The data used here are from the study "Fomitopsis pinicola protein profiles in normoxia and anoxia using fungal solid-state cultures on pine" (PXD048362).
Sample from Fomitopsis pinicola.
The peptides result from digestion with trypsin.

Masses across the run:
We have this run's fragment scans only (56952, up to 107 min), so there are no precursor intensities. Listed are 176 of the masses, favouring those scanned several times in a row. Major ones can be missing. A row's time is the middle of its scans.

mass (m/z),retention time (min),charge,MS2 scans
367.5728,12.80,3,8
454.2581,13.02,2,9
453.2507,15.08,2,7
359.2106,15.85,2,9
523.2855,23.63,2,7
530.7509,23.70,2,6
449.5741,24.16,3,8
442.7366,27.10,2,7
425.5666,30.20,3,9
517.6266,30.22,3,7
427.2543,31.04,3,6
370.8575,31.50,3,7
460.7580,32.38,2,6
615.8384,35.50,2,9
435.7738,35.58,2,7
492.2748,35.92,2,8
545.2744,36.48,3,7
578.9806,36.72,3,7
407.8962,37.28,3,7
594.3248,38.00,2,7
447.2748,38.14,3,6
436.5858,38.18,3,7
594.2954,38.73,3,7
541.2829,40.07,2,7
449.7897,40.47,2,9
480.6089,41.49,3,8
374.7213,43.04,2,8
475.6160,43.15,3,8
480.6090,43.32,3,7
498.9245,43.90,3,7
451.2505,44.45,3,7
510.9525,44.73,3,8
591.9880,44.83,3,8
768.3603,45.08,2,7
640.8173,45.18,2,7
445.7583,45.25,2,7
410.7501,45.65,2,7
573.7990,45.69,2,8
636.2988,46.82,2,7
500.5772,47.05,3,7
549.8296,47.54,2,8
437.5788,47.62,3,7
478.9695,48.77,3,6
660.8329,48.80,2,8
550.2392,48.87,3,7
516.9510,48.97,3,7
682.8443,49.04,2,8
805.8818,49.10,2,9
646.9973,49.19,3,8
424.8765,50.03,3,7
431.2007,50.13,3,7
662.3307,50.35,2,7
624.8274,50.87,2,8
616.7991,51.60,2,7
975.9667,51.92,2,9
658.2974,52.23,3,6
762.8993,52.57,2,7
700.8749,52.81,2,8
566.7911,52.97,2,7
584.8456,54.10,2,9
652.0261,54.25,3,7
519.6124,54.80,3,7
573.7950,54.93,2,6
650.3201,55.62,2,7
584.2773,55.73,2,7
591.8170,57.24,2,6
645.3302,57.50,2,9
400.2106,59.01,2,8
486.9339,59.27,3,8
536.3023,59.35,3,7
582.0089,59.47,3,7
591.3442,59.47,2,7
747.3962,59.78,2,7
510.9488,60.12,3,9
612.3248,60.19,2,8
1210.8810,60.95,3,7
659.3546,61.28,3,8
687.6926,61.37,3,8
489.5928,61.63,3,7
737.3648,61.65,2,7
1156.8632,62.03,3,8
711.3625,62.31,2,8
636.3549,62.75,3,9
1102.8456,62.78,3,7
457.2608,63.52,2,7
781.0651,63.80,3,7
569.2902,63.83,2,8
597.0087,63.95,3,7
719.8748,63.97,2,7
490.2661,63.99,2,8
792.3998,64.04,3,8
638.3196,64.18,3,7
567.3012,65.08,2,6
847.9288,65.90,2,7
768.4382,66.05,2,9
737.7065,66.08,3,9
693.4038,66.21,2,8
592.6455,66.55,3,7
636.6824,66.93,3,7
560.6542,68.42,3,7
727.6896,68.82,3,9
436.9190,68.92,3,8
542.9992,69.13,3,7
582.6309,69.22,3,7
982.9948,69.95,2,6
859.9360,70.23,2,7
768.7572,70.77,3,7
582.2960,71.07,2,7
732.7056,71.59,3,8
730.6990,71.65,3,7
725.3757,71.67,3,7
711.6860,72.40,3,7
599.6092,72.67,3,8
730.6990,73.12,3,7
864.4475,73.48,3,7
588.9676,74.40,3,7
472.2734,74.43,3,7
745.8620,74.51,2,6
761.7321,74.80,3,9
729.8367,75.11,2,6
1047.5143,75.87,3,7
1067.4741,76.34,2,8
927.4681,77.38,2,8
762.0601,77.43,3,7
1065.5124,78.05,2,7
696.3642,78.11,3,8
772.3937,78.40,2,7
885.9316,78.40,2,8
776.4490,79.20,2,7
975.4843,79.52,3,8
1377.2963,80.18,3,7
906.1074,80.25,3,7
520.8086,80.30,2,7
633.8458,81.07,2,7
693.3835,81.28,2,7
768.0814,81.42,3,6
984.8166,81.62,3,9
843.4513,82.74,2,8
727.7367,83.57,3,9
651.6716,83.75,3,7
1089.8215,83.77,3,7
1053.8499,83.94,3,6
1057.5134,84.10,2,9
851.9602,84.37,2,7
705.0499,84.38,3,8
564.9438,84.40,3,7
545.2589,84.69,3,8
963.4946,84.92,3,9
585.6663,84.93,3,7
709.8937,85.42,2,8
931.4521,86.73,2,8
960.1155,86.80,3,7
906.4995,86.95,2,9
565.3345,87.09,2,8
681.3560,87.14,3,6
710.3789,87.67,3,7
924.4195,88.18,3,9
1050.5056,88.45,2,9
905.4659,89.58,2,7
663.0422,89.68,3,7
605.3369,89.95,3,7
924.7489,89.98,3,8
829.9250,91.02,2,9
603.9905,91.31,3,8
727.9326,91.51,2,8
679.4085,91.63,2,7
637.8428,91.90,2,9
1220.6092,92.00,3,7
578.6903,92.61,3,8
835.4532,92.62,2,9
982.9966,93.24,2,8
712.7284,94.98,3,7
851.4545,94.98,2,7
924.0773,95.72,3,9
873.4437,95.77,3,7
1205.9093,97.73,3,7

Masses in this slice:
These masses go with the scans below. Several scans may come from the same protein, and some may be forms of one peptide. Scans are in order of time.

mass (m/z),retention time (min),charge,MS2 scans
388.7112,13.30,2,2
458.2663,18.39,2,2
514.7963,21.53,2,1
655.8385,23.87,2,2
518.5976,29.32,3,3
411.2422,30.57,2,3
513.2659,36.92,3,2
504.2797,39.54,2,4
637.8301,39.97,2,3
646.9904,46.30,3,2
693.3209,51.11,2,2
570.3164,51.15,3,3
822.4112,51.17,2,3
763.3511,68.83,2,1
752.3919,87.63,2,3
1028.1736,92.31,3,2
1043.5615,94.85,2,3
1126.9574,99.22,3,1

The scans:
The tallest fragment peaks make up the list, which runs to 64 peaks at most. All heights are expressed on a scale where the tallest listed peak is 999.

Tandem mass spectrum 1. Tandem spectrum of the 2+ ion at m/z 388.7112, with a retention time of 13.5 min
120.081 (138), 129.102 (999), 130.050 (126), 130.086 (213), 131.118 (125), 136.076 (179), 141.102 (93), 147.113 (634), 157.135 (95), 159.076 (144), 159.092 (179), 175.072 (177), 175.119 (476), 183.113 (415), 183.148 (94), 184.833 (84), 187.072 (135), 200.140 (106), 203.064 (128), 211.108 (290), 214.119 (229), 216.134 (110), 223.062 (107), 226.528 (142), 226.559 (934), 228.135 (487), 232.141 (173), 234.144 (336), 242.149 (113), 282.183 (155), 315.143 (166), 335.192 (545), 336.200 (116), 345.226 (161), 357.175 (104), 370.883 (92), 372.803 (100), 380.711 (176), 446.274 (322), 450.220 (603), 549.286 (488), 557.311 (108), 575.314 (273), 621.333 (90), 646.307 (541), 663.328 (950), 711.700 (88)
Top hit: LNVDTSK 99%
From: Alpha/beta hydrolase fold-3 domain-containing protein (FOMPIDRAFT_1028181, S8EHZ1, Fomitopsis schrenkii)
Fragment assignments: y1-H2O 129.102 | y6 663.328 | y1 147.113 | y4 450.220 | y3 335.192 | y6-NH3 646.307 | y5 549.286 | b2 228.135 | y2 234.144 | b2-NH3 211.108 | int(NV) 214.119 | y1-NH3 130.086 | y2-H2O 216.134 | a2 200.140

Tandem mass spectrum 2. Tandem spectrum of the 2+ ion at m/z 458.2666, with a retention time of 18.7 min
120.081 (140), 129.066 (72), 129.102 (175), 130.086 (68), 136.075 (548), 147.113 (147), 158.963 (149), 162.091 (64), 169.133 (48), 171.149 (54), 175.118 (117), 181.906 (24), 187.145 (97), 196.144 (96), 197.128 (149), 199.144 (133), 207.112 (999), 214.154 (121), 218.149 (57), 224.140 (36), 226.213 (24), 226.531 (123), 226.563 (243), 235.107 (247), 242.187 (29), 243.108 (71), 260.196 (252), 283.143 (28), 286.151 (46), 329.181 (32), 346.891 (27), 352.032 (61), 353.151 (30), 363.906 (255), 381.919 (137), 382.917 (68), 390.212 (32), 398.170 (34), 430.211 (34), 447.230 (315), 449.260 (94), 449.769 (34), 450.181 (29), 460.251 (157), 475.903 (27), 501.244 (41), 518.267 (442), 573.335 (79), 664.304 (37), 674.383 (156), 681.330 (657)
Top hit: QITINQAK 85%; else another sequence or form 15%
From: Tryptophan--tRNA ligase, cytoplasmic (FOMPIDRAFT_1148727, S8E1C6, Fomitopsis schrenkii)
Fragment assignments: y1-H2O 129.102 | y4 460.251 | y6 674.383 | y1 147.113 | a2 214.154 | prec-H2O²⁺ 449.260 | y5 573.335 | y1-NH3 130.086 | y2 218.149 | b2-H2O 224.140 | y3-NH3 329.181

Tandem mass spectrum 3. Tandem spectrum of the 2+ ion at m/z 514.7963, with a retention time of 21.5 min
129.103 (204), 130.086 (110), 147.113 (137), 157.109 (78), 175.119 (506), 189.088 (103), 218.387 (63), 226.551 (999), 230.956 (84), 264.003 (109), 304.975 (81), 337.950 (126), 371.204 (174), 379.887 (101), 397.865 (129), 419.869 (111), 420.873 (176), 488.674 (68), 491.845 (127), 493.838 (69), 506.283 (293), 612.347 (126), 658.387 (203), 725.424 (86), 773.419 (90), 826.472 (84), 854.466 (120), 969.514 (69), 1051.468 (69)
Top hit: RVDAAVLER 99%
From: Tryptophan--tRNA ligase, cytoplasmic (FOMPIDRAFT_1148727, S8E1C6, Fomitopsis schrenkii)
Fragment assignments: y1 175.119 | prec-NH3²⁺ 506.283 | y6 658.387 | b3 371.204 | b6 612.347 | b8 854.466 | y7 773.419 | b7 725.424 | y1-H2O 157.109

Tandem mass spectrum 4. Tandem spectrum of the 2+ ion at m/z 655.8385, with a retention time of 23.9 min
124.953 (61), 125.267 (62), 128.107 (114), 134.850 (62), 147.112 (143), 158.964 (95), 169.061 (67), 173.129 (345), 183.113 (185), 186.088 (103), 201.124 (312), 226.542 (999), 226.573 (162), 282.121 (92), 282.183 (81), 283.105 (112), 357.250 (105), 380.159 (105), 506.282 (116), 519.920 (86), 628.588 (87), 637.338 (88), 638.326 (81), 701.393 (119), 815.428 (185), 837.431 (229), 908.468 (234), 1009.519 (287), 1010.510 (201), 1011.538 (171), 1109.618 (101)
Top hit: QGNPVNGASEPLK 99%
From: Alpha/beta hydrolase fold-3 domain-containing protein (FOMPIDRAFT_1028181, S8EHZ1, Fomitopsis schrenkii)
Fragment assignments: y8 815.428 | y10 1011.538 | y1 147.112 | y7 701.393 | y10²⁺ 506.282 | b3-NH3 283.105 | y3 357.250 | b4-NH3 380.159 | b2 186.088 | b3-H2O 282.121 | b2-NH3 169.061

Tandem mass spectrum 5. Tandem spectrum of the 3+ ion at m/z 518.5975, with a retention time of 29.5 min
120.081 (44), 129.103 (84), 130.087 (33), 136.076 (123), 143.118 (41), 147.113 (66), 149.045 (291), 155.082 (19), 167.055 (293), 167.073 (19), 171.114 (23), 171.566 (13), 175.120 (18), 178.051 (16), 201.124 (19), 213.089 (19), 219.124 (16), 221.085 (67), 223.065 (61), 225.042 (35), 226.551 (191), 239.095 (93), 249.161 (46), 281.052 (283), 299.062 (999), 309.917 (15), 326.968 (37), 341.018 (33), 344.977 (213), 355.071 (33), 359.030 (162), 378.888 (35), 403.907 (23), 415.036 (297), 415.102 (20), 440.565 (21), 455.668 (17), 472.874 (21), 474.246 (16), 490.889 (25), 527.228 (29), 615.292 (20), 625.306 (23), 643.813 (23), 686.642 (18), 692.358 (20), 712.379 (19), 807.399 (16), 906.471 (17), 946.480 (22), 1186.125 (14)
Top hit: VAPGPDAPHAYM(+15.99)LAK 90%
From: Major royal jelly protein (FOMPIDRAFT_1033401, S8F620, Fomitopsis schrenkii)
Fragment assignments: Imm-Y 136.076 | y1-H2O 129.103 | y1 147.113 | a2 143.118 | y1-NH3 130.087 | b2 171.114 | y12²⁺ 643.813 | y8 946.480 | y11²⁺ 615.292 | y2-NH3 201.124 | y6 712.379

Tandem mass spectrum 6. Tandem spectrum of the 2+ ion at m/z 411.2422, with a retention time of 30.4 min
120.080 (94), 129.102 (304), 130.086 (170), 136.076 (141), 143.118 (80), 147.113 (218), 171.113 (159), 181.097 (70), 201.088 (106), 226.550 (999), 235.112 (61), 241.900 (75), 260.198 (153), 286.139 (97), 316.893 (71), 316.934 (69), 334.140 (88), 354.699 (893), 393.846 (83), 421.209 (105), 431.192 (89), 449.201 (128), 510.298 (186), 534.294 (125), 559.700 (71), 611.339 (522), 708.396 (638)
Top hit: IPTSYLK 98%
From: Major royal jelly protein (FOMPIDRAFT_1033401, S8F620, Fomitopsis schrenkii)
Fragment assignments: y6²⁺ 354.699 | y6 708.396 | y5 611.339 | y1-H2O 129.102 | y1 147.113 | y4 510.298 | y1-NH3 130.086 | y2 260.198 | Imm-Y 136.076 | int(PTS) 286.139

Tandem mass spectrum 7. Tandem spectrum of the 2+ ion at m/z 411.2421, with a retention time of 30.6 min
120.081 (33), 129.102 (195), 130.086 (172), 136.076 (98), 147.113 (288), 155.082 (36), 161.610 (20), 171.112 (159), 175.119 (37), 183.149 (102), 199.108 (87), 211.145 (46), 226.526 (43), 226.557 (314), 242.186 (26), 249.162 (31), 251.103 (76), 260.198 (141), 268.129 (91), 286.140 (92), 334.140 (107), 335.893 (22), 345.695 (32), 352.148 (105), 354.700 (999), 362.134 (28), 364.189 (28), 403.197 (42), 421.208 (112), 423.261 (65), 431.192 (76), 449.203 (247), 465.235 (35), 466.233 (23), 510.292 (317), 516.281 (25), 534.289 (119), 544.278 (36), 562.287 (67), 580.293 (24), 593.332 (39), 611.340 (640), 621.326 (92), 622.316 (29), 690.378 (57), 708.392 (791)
Same precursor as scan 6 and at about the same time. Shared peaks include that scan's y1, y2, y4, y5, y6 and y6²⁺.
Top hit: IPTSYLK 99%
From: Major royal jelly protein (FOMPIDRAFT_1033401, S8F620, Fomitopsis schrenkii)
Fragment assignments: y6²⁺ 354.700 | y6 708.392 | y5 611.340 | y4 510.292 | y1 147.113 | int(PTSY) 449.203 | y1-H2O 129.102 | y1-NH3 130.086 | int(PT-CO) 171.112 | y2 260.198 | a5 534.289 | int(TSY-H2O) 334.140 | int(TSY) 352.148 | a2 183.149 | Imm-Y 136.076 | int(PTS) 286.140 | int(PTS-H2O) 268.129 | int(PT) 199.108 | int(SY) 251.103 | b5 562.287 | y3 423.261 | y6-H2O 690.378 | b2 211.145 | y5-H2O 593.332 | b5-H2O 544.278 | int(TSYL) 465.235 | y6-H2O²⁺ 345.695 | int(SYL) 364.189 | y2-H2O 242.186

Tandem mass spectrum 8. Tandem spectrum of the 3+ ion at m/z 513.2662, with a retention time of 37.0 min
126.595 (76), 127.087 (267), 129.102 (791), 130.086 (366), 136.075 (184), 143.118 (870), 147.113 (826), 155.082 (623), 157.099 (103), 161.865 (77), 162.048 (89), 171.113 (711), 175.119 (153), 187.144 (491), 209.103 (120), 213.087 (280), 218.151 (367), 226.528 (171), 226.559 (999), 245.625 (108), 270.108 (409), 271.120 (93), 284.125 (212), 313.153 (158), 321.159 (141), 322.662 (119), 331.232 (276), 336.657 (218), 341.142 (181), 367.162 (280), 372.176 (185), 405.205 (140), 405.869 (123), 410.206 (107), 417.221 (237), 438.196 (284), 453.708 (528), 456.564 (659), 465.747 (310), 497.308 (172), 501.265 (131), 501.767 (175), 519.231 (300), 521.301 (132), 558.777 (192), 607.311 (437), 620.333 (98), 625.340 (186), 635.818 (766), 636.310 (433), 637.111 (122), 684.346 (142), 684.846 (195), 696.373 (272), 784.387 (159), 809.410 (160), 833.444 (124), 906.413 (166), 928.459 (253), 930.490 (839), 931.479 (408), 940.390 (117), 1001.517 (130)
Compared with scan 5, the neutral mass is about 15.99 Da lighter. Recurring here: scan 5's b2 and y1. Shifted by that mass, divided by the ion's charge: that scan's y6 to 696.373, y8 to 930.490, y12²⁺ to 635.818.
Top hit: VAPGPDAPHAYMLAK 99%
From: Major royal jelly protein (FOMPIDRAFT_1033401, S8F620, Fomitopsis schrenkii)
Fragment assignments: a2 143.118 | y8 930.490 | y1 147.113 | y1-H2O 129.102 | y12²⁺ 635.818 | b2 171.113 | y13³⁺ 456.564 | y11²⁺ 607.311 | int(GPD) 270.108 | y2 218.151 | y1-NH3 130.086 | y8²⁺ 465.747 | int(PGPDA) 438.196 | int(PGPD) 367.162 | y3 331.232 | y6 696.373 | y7²⁺ 417.221 | int(PDA) 284.125 | y13²⁺ iso1 684.846 | y10²⁺ 558.777 | y5 625.340 | Imm-Y 136.075 | y13²⁺ 684.346 | y9²⁺ 501.265 | y9 1001.517 | y7 833.444

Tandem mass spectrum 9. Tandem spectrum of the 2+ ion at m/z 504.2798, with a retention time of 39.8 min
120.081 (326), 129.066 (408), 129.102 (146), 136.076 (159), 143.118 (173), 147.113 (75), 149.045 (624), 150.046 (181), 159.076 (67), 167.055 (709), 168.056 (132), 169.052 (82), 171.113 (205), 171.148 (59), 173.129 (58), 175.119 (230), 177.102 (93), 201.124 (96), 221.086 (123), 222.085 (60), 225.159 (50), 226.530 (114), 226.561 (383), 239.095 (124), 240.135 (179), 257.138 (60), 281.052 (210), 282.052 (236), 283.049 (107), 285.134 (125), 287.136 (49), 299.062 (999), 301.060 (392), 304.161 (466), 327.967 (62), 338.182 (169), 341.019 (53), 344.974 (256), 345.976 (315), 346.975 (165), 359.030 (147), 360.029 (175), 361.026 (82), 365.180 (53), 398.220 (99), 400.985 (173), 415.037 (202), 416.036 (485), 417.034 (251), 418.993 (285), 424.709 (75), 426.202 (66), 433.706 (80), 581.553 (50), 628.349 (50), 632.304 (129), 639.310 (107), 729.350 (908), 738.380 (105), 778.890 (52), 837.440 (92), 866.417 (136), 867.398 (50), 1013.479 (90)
Top hit: AVVVSVDYR 90%
From: Alpha/beta hydrolase fold-3 domain-containing protein (FOMPIDRAFT_1028181, S8EHZ1, Fomitopsis schrenkii)
Fragment assignments: y1 175.119 | b2 171.113 | a2 143.118 | y2 338.182 | Imm-Y 136.076 | y5 639.310 | y6 738.380 | y7 837.440
Probable second peptide in the scan: GAGTVLFHPGVGDER [z=3] - b2 129.066 | b4 287.136 | y2 304.161 | y6 632.304 | y7 729.350 | y8 866.417 | y9 1013.479

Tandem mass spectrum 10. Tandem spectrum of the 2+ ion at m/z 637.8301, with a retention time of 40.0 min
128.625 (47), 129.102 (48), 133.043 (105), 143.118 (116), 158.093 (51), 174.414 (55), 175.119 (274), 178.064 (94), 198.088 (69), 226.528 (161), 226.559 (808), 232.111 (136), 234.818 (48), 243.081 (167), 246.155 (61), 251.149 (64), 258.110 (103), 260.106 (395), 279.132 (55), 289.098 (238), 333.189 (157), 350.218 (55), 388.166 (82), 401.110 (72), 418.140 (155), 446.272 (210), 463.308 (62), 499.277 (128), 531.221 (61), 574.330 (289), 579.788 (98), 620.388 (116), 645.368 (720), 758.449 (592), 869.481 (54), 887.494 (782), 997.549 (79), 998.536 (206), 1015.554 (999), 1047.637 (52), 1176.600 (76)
Top hit: VC(+57.02)QELAQLSAR 99%
From: tripeptidyl-peptidase II (FOMPIDRAFT_1023152, S8FJT9, Fomitopsis schrenkii)
Fragment assignments: y9 1015.554 | y8 887.494 | y6 645.368 | y7 758.449 | b2 260.106 | y5 574.330 | y1 175.119 | int(C(+57.02)Q) 289.098 | y4 446.272 | y3 333.189 | int(C(+57.02)QE) 418.140 | a2 232.111 | y9-H2O²⁺ 499.277 | Imm-C(cam) 133.043 | int(QE) 258.110 | b3 388.166 | y9-H2O 997.549 | y2 246.155 | int(C(+57.02)QEL) 531.221 | y8-H2O 869.481 | y1-NH3 158.093

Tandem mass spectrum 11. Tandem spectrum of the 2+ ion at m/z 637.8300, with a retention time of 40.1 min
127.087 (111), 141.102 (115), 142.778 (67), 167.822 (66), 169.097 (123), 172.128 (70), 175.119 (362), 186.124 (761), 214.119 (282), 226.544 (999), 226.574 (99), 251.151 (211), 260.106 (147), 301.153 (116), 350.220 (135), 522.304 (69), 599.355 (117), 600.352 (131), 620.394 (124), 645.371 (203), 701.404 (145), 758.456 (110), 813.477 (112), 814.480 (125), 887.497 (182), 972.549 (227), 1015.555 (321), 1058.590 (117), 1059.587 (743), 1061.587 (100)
The same precursor as scan 10 and at about the same time. The peaks in common include that scan's b2, y1, y6, y7, y8 and y9.
Top hit: VC(+57.02)QELAQLSAR 99%
From: tripeptidyl-peptidase II (FOMPIDRAFT_1023152, S8FJT9, Fomitopsis schrenkii)
Fragment assignments: y1 175.119 | y9 1015.555 | y6 645.371 | y8 887.497 | b2 260.106 | y7 758.456

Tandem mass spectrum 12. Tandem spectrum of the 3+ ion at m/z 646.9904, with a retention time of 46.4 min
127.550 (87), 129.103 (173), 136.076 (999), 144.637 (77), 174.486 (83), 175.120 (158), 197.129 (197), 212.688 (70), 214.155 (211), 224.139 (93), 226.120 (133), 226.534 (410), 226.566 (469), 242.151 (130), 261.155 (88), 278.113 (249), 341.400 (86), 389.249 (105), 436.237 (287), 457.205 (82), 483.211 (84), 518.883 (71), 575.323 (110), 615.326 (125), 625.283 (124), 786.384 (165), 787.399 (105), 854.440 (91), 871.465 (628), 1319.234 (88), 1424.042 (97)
Top hit: QLYNIGDYTPQAADKNK 90%
From: tripeptidyl-peptidase II (FOMPIDRAFT_1023152, S8FJT9, Fomitopsis schrenkii)
Fragment assignments: Imm-Y 136.076 | y8 871.465 | y8²⁺ 436.237 | int(YN) 278.113 | a2 214.155 | y1-H2O 129.103 | b7-H2O 786.384 | int(PQ) 226.120 | b2 242.151 | b5-NH3 615.326 | y5 575.323 | y3 389.249 | b2-H2O 224.139 | y8-NH3 854.440 | y2 261.155

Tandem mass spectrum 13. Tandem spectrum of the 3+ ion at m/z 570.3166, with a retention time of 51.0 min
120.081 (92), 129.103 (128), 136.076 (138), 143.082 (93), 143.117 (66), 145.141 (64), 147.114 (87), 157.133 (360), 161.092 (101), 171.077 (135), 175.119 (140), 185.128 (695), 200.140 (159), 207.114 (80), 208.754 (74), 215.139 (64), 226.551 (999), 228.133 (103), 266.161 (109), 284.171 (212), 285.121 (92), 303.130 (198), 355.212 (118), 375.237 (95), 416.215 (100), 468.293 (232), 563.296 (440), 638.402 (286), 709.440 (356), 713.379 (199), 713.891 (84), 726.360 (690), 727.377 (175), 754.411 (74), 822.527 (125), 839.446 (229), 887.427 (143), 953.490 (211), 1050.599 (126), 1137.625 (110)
Top hit: IAVGGSSSGGNLAAVLAHK 99%
From: Alpha/beta hydrolase fold-3 domain-containing protein (FOMPIDRAFT_1028181, S8EHZ1, Fomitopsis schrenkii)
Fragment assignments: b2 185.128 | a2 157.133 | y7 709.440 | y6 638.402 | y4 468.293 | y2 284.171 | y16²⁺ 713.379 | b11 887.427 | y1-H2O 129.103 | y11 1050.599 | y8 822.527 | y3 355.212 | y12 1137.625 | y2-H2O 266.161 | int(AVG) 228.133 | y1 147.114 | y17-NH3²⁺ 754.411
Probable second peptide in the scan: STNLYGMSLR [z=2] - y1 175.119 | b3 303.130 | y3 375.237 | b4 416.215 | y5 563.296 | y6 726.360 | y7 839.446 | y8 953.490

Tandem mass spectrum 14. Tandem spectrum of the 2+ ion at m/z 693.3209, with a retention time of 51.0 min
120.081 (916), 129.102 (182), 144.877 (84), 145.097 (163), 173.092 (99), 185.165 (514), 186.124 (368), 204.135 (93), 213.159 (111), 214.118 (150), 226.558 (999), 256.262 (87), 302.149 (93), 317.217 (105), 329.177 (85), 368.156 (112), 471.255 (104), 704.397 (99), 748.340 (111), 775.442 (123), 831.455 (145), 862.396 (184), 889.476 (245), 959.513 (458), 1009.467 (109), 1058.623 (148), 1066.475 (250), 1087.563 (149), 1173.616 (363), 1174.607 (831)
Top hit: ATFGFNDSDNIGK 99%
From: Tryptophan--tRNA ligase, cytoplasmic (FOMPIDRAFT_1148727, S8E1C6, Fomitopsis schrenkii)
Fragment assignments: Imm-F 120.081 | y2-H2O 186.124 | y10 1066.475 | y8 862.396 | y1-H2O 129.102 | a2 145.097 | y7 748.340 | y9 1009.467 | y3 317.217 | b2 173.092 | y2 204.135 | b3-H2O 302.149

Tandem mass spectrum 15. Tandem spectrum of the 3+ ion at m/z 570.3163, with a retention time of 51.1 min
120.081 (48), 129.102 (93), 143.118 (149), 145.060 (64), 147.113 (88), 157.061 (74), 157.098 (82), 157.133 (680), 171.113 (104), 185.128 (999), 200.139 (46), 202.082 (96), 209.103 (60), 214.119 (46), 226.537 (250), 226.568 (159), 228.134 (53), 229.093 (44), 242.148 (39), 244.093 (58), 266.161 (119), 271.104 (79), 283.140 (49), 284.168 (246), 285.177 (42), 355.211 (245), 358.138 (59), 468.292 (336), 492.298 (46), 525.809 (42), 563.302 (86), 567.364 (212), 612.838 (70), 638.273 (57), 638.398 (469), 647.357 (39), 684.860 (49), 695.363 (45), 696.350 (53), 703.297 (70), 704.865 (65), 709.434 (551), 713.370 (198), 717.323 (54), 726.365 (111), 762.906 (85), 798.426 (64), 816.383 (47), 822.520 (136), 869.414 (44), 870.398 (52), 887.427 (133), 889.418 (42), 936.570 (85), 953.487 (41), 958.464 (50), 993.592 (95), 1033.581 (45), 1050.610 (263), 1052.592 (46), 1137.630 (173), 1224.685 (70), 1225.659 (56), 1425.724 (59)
The same precursor as scan 13 and at about the same time. Recurring here: scan 13's y3, y4, y6, y7, y8, y11, y12 and y16²⁺.
Top hit: IAVGGSSSGGNLAAVLAHK 99%
From: Alpha/beta hydrolase fold-3 domain-containing protein (FOMPIDRAFT_1028181, S8EHZ1, Fomitopsis schrenkii)
Fragment assignments: b2 185.128 | a2 157.133 | y7 709.434 | y6 638.398 | y4 468.292 | y11 1050.610 | y2 284.168 | y3 355.211 | y5 567.364 | y16²⁺ 713.370 | y12 1137.630 | int(AV-CO) 143.118 | y8 822.520 | b11 887.427 | y2-H2O 266.161 | int(AV) 171.113 | int(GGS) 202.082 | y10 993.592 | y1-H2O 129.102 | y1 147.113 | y17²⁺ 762.906 | y9 936.570 | int(VG) 157.098 | y13²⁺ 612.838 | y13 1224.685 | y16-NH3²⁺ 704.865 | y18²⁺ 798.426 | int(GS) 145.060 | int(AH) 209.103 | y16 1425.724 | int(NL) 228.134 | b11-NH3 870.398 | y15²⁺ 684.860 | int(NL-CO) 200.139 | int(VGG) 214.119 | y11-NH3 1033.581 | int(GGN) 229.093 | b11-H2O 869.414 | y11²⁺ 525.809 | y14-H2O²⁺ 647.357 | int(AAV) 242.148

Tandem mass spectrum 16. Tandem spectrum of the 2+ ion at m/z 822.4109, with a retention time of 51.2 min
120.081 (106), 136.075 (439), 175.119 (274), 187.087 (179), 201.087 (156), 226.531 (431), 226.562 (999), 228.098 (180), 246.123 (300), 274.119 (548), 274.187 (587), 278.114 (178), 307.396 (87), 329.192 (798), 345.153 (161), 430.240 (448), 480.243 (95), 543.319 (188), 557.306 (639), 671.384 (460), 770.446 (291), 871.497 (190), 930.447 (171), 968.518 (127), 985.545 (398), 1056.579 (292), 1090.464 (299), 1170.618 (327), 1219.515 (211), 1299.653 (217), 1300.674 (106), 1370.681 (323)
Top hit: SWAENANTVQLTPGR 99%
From: Alpha/beta hydrolase fold-3 domain-containing protein (FOMPIDRAFT_1028181, S8EHZ1, Fomitopsis schrenkii)
Fragment assignments: y3 329.192 | b2 274.119 | y6 671.384 | y4 430.240 | y9 985.545 | y11 1170.618 | y13 1370.681 | a2 246.123 | y10 1056.579 | y7 770.446 | y1 175.119 | y12 1299.653 | y8 871.497 | y5 543.319 | b3 345.153 | int(AE) 201.087 | y9-NH3 968.518
Probable second peptide in the scan: GGYFEC(+57.02)C(+57.02)NVPADVR [z=2] - y2 274.187 | b3 278.114 | y5 557.306 | y8 930.447 | y10 1219.515

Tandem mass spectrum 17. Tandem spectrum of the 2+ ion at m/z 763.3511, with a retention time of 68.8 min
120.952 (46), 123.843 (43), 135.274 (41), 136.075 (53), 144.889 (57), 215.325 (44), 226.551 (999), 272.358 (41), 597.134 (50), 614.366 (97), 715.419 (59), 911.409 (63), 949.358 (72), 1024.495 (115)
Top hit: VTDADINAFMDASR 60%; else another sequence or form 40%
From: Tryptophan--tRNA ligase, cytoplasmic (FOMPIDRAFT_1148727, S8E1C6, Fomitopsis schrenkii), if the peptide is right
Fragment assignments: y9 1024.495 | y8 911.409

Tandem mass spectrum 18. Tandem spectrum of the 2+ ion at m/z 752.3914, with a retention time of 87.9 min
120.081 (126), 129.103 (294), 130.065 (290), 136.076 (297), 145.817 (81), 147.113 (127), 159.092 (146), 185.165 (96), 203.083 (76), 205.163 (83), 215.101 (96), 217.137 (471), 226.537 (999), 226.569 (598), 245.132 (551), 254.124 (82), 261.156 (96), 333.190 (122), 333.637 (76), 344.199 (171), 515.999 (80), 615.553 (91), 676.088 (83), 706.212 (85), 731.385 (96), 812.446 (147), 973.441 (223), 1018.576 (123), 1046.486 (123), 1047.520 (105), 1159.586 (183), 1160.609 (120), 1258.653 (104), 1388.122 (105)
Top hit: none found

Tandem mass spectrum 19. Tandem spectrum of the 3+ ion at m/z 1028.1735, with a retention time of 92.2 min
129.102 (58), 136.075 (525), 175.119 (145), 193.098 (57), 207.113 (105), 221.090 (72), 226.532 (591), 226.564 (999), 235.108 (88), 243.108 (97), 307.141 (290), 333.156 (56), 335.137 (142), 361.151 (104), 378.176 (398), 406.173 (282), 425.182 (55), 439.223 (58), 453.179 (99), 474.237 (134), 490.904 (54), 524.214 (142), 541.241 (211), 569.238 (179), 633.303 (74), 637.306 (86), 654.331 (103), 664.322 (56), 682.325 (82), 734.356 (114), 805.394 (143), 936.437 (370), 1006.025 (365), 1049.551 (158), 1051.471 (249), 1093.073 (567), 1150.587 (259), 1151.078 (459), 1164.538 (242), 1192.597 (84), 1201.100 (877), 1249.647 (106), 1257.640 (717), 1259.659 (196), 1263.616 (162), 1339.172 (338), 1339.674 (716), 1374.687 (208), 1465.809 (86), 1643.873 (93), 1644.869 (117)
Top hit: GGGYAYLTDSSPNRPGLIVLDMATGQSWR 99%
From: Major royal jelly protein (FOMPIDRAFT_1033401, S8F620, Fomitopsis schrenkii)
Fragment assignments: y22²⁺ 1201.100 | y23²⁺ 1257.640 | y24²⁺ iso1 1339.674 | y20²⁺ 1093.073 | Imm-Y 136.075 | a5 378.176 | y8 936.437 | y18²⁺ 1006.025 | y24²⁺ 1339.172 | a4 307.141 | b5 406.173 | y21²⁺ 1150.587 | y9 1051.471 | y10 1164.538 | a6 541.241 | y25²⁺ 1374.687 | b6 569.238 | y11 1263.616 | y19²⁺ 1049.551 | y1 175.119 | y7 805.394 | b4 335.137 | y15 iso1 1644.869 | y6 734.356 | int(YA-CO) 207.113 | y15 1643.873 | int(YA) 235.108 | y22-NH3²⁺ 1192.597 | b7 682.325 | y5 633.303 | int(GY) 221.090 | int(GY-CO) 193.098

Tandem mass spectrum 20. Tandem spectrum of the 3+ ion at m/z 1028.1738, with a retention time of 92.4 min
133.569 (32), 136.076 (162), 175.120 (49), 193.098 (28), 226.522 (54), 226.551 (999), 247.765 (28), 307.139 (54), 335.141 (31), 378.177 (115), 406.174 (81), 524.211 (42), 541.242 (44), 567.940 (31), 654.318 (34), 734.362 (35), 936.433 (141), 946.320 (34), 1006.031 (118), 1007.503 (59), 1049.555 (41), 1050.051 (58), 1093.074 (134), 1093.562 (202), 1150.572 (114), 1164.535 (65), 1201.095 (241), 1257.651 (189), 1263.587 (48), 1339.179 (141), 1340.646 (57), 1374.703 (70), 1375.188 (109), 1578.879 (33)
The same precursor as scan 19 and at about the same time. Shared peaks include scan 19's y18²⁺, y19²⁺, y20²⁺, y21²⁺, y22²⁺, y23²⁺, y24²⁺ and y25²⁺.
Top hit: GGGYAYLTDSSPNRPGLIVLDMATGQSWR 90%
From: Major royal jelly protein (FOMPIDRAFT_1033401, S8F620, Fomitopsis schrenkii)
Fragment assignments: y22²⁺ 1201.095 | y23²⁺ 1257.651 | Imm-Y 136.076 | y24²⁺ 1339.179 | y8 936.433 | y20²⁺ 1093.074 | y18²⁺ 1006.031 | a5 378.177 | y21²⁺ 1150.572 | b5 406.174 | y25²⁺ 1374.703 | y10 1164.535 | y19²⁺ iso1 1050.051 | a4 307.139 | y1 175.120 | y19²⁺ 1049.555 | y6 734.362 | b4 335.141

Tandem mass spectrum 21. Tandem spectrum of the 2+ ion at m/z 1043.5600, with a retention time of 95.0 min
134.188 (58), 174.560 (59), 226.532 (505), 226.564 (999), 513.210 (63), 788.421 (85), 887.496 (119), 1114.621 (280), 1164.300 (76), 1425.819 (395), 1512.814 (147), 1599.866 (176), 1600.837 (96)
Top hit: IGGTSASSPTIGGIVSLINDAR 90%
From: tripeptidyl-peptidase II (FOMPIDRAFT_1023152, S8FJT9, Fomitopsis schrenkii)
Fragment assignments: y14 1425.819 | y11 1114.621 | y16 1599.866 | y15 1512.814 | y8 887.496 | y7 788.421

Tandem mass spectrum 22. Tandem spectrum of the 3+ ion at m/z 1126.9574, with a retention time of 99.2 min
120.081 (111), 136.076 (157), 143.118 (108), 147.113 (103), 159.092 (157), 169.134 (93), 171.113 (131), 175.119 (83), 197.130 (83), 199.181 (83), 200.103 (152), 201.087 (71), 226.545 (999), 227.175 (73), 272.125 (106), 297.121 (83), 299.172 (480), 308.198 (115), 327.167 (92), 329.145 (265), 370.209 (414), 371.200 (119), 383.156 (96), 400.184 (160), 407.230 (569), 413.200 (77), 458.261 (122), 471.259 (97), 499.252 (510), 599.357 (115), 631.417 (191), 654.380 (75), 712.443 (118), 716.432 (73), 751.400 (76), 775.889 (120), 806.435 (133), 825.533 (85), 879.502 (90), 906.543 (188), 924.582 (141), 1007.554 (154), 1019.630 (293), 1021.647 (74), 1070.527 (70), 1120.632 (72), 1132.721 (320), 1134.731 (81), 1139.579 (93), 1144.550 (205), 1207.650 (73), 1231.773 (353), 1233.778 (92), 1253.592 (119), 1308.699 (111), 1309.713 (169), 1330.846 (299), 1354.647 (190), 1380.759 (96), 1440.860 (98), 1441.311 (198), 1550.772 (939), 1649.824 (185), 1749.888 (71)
Top hit: AVQAEPPIPLIFQLLVVPVTDNTATTSGVPYK 90%
From: Alpha/beta hydrolase fold-3 domain-containing protein (FOMPIDRAFT_1028181, S8EHZ1, Fomitopsis schrenkii)
Fragment assignments: y15 1550.772 | y3 407.230 | b5 499.252 | b3 299.172 | b4 370.209 | int(QAE) 329.145 | int(PPIPLI) 631.417 | y13 1354.647 | Imm-Y 136.076 | b8 806.435 | b2 171.113 | y15²⁺ 775.889 | y12 1253.592 | int(PLIFQL) 712.443 | int(PPI) 308.198 | int(PLIFQ) 599.357 | Imm-F 120.081 | a2 143.118 | y1 147.113 | a5 471.259 | int(PVTD) 413.200 | y7 751.400

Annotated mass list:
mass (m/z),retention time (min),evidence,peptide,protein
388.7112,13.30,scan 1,LNVDTSK,Alpha/beta hydrolase fold-3 domain-containing protein (S8EHZ1)
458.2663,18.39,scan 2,QITINQAK,"Tryptophan--tRNA ligase, cytoplasmic (S8E1C6)"
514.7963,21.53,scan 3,RVDAAVLER,"Tryptophan--tRNA ligase, cytoplasmic (S8E1C6)"
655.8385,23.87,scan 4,QGNPVNGASEPLK,Alpha/beta hydrolase fold-3 domain-containing protein (S8EHZ1)
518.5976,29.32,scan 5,VAPGPDAPHAYM(+15.99)LAK,Major royal jelly protein (S8F620)
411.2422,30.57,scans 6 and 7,IPTSYLK,Major royal jelly protein (S8F620)
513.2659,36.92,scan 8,VAPGPDAPHAYMLAK,Major royal jelly protein (S8F620)
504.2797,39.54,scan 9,AVVVSVDYR,Alpha/beta hydrolase fold-3 domain-containing protein (S8EHZ1)
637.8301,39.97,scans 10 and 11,VC(+57.02)QELAQLSAR,tripeptidyl-peptidase II (S8FJT9)
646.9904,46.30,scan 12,QLYNIGDYTPQAADKNK,tripeptidyl-peptidase II (S8FJT9)
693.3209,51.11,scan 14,ATFGFNDSDNIGK,"Tryptophan--tRNA ligase, cytoplasmic (S8E1C6)"
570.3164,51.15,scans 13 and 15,IAVGGSSSGGNLAAVLAHK,Alpha/beta hydrolase fold-3 domain-containing protein (S8EHZ1)
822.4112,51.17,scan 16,SWAENANTVQLTPGR,Alpha/beta hydrolase fold-3 domain-containing protein (S8EHZ1)
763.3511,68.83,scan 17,VTDADINAFMDASR (uncertain),"Tryptophan--tRNA ligase, cytoplasmic (S8E1C6), if the peptide is right"
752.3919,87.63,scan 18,unknown,-
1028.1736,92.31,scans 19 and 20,GGGYAYLTDSSPNRPGLIVLDMATGQSWR,Major royal jelly protein (S8F620)
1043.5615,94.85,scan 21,IGGTSASSPTIGGIVSLINDAR,tripeptidyl-peptidase II (S8FJT9)
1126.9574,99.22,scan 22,AVQAEPPIPLIFQLLVVPVTDNTATTSGVPYK,Alpha/beta hydrolase fold-3 domain-containing protein (S8EHZ1)

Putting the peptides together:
- Scans 1, 4, 9, 13, 15, 16 and 22: 6 peptides of Alpha/beta hydrolase fold-3 domain-containing protein (FOMPIDRAFT_1028181, S8EHZ1, Fomitopsis schrenkii). These scans cover residues 49-61, 121-129 and 158-230 of its 323 residues.
- Scans 2, 3 and 14: 3 peptides of Tryptophan--tRNA ligase, cytoplasmic (FOMPIDRAFT_1148727, S8E1C6, Fomitopsis schrenkii). These scans cover residues 88-96 and 233-253 of its 456 residues. Scan 17 may belong here too.
- Scans 5, 6, 7, 8, 19 and 20: 3 peptides of Major royal jelly protein (FOMPIDRAFT_1033401, S8F620, Fomitopsis schrenkii). These scans cover residues 220-248 and 315-336 of its 423 residues.
- Scans 10, 11, 12 and 21: 3 peptides of tripeptidyl-peptidase II (FOMPIDRAFT_1023152, S8FJT9, Fomitopsis schrenkii). These scans cover residues 231-247, 377-387 and 512-533 of its 609 residues.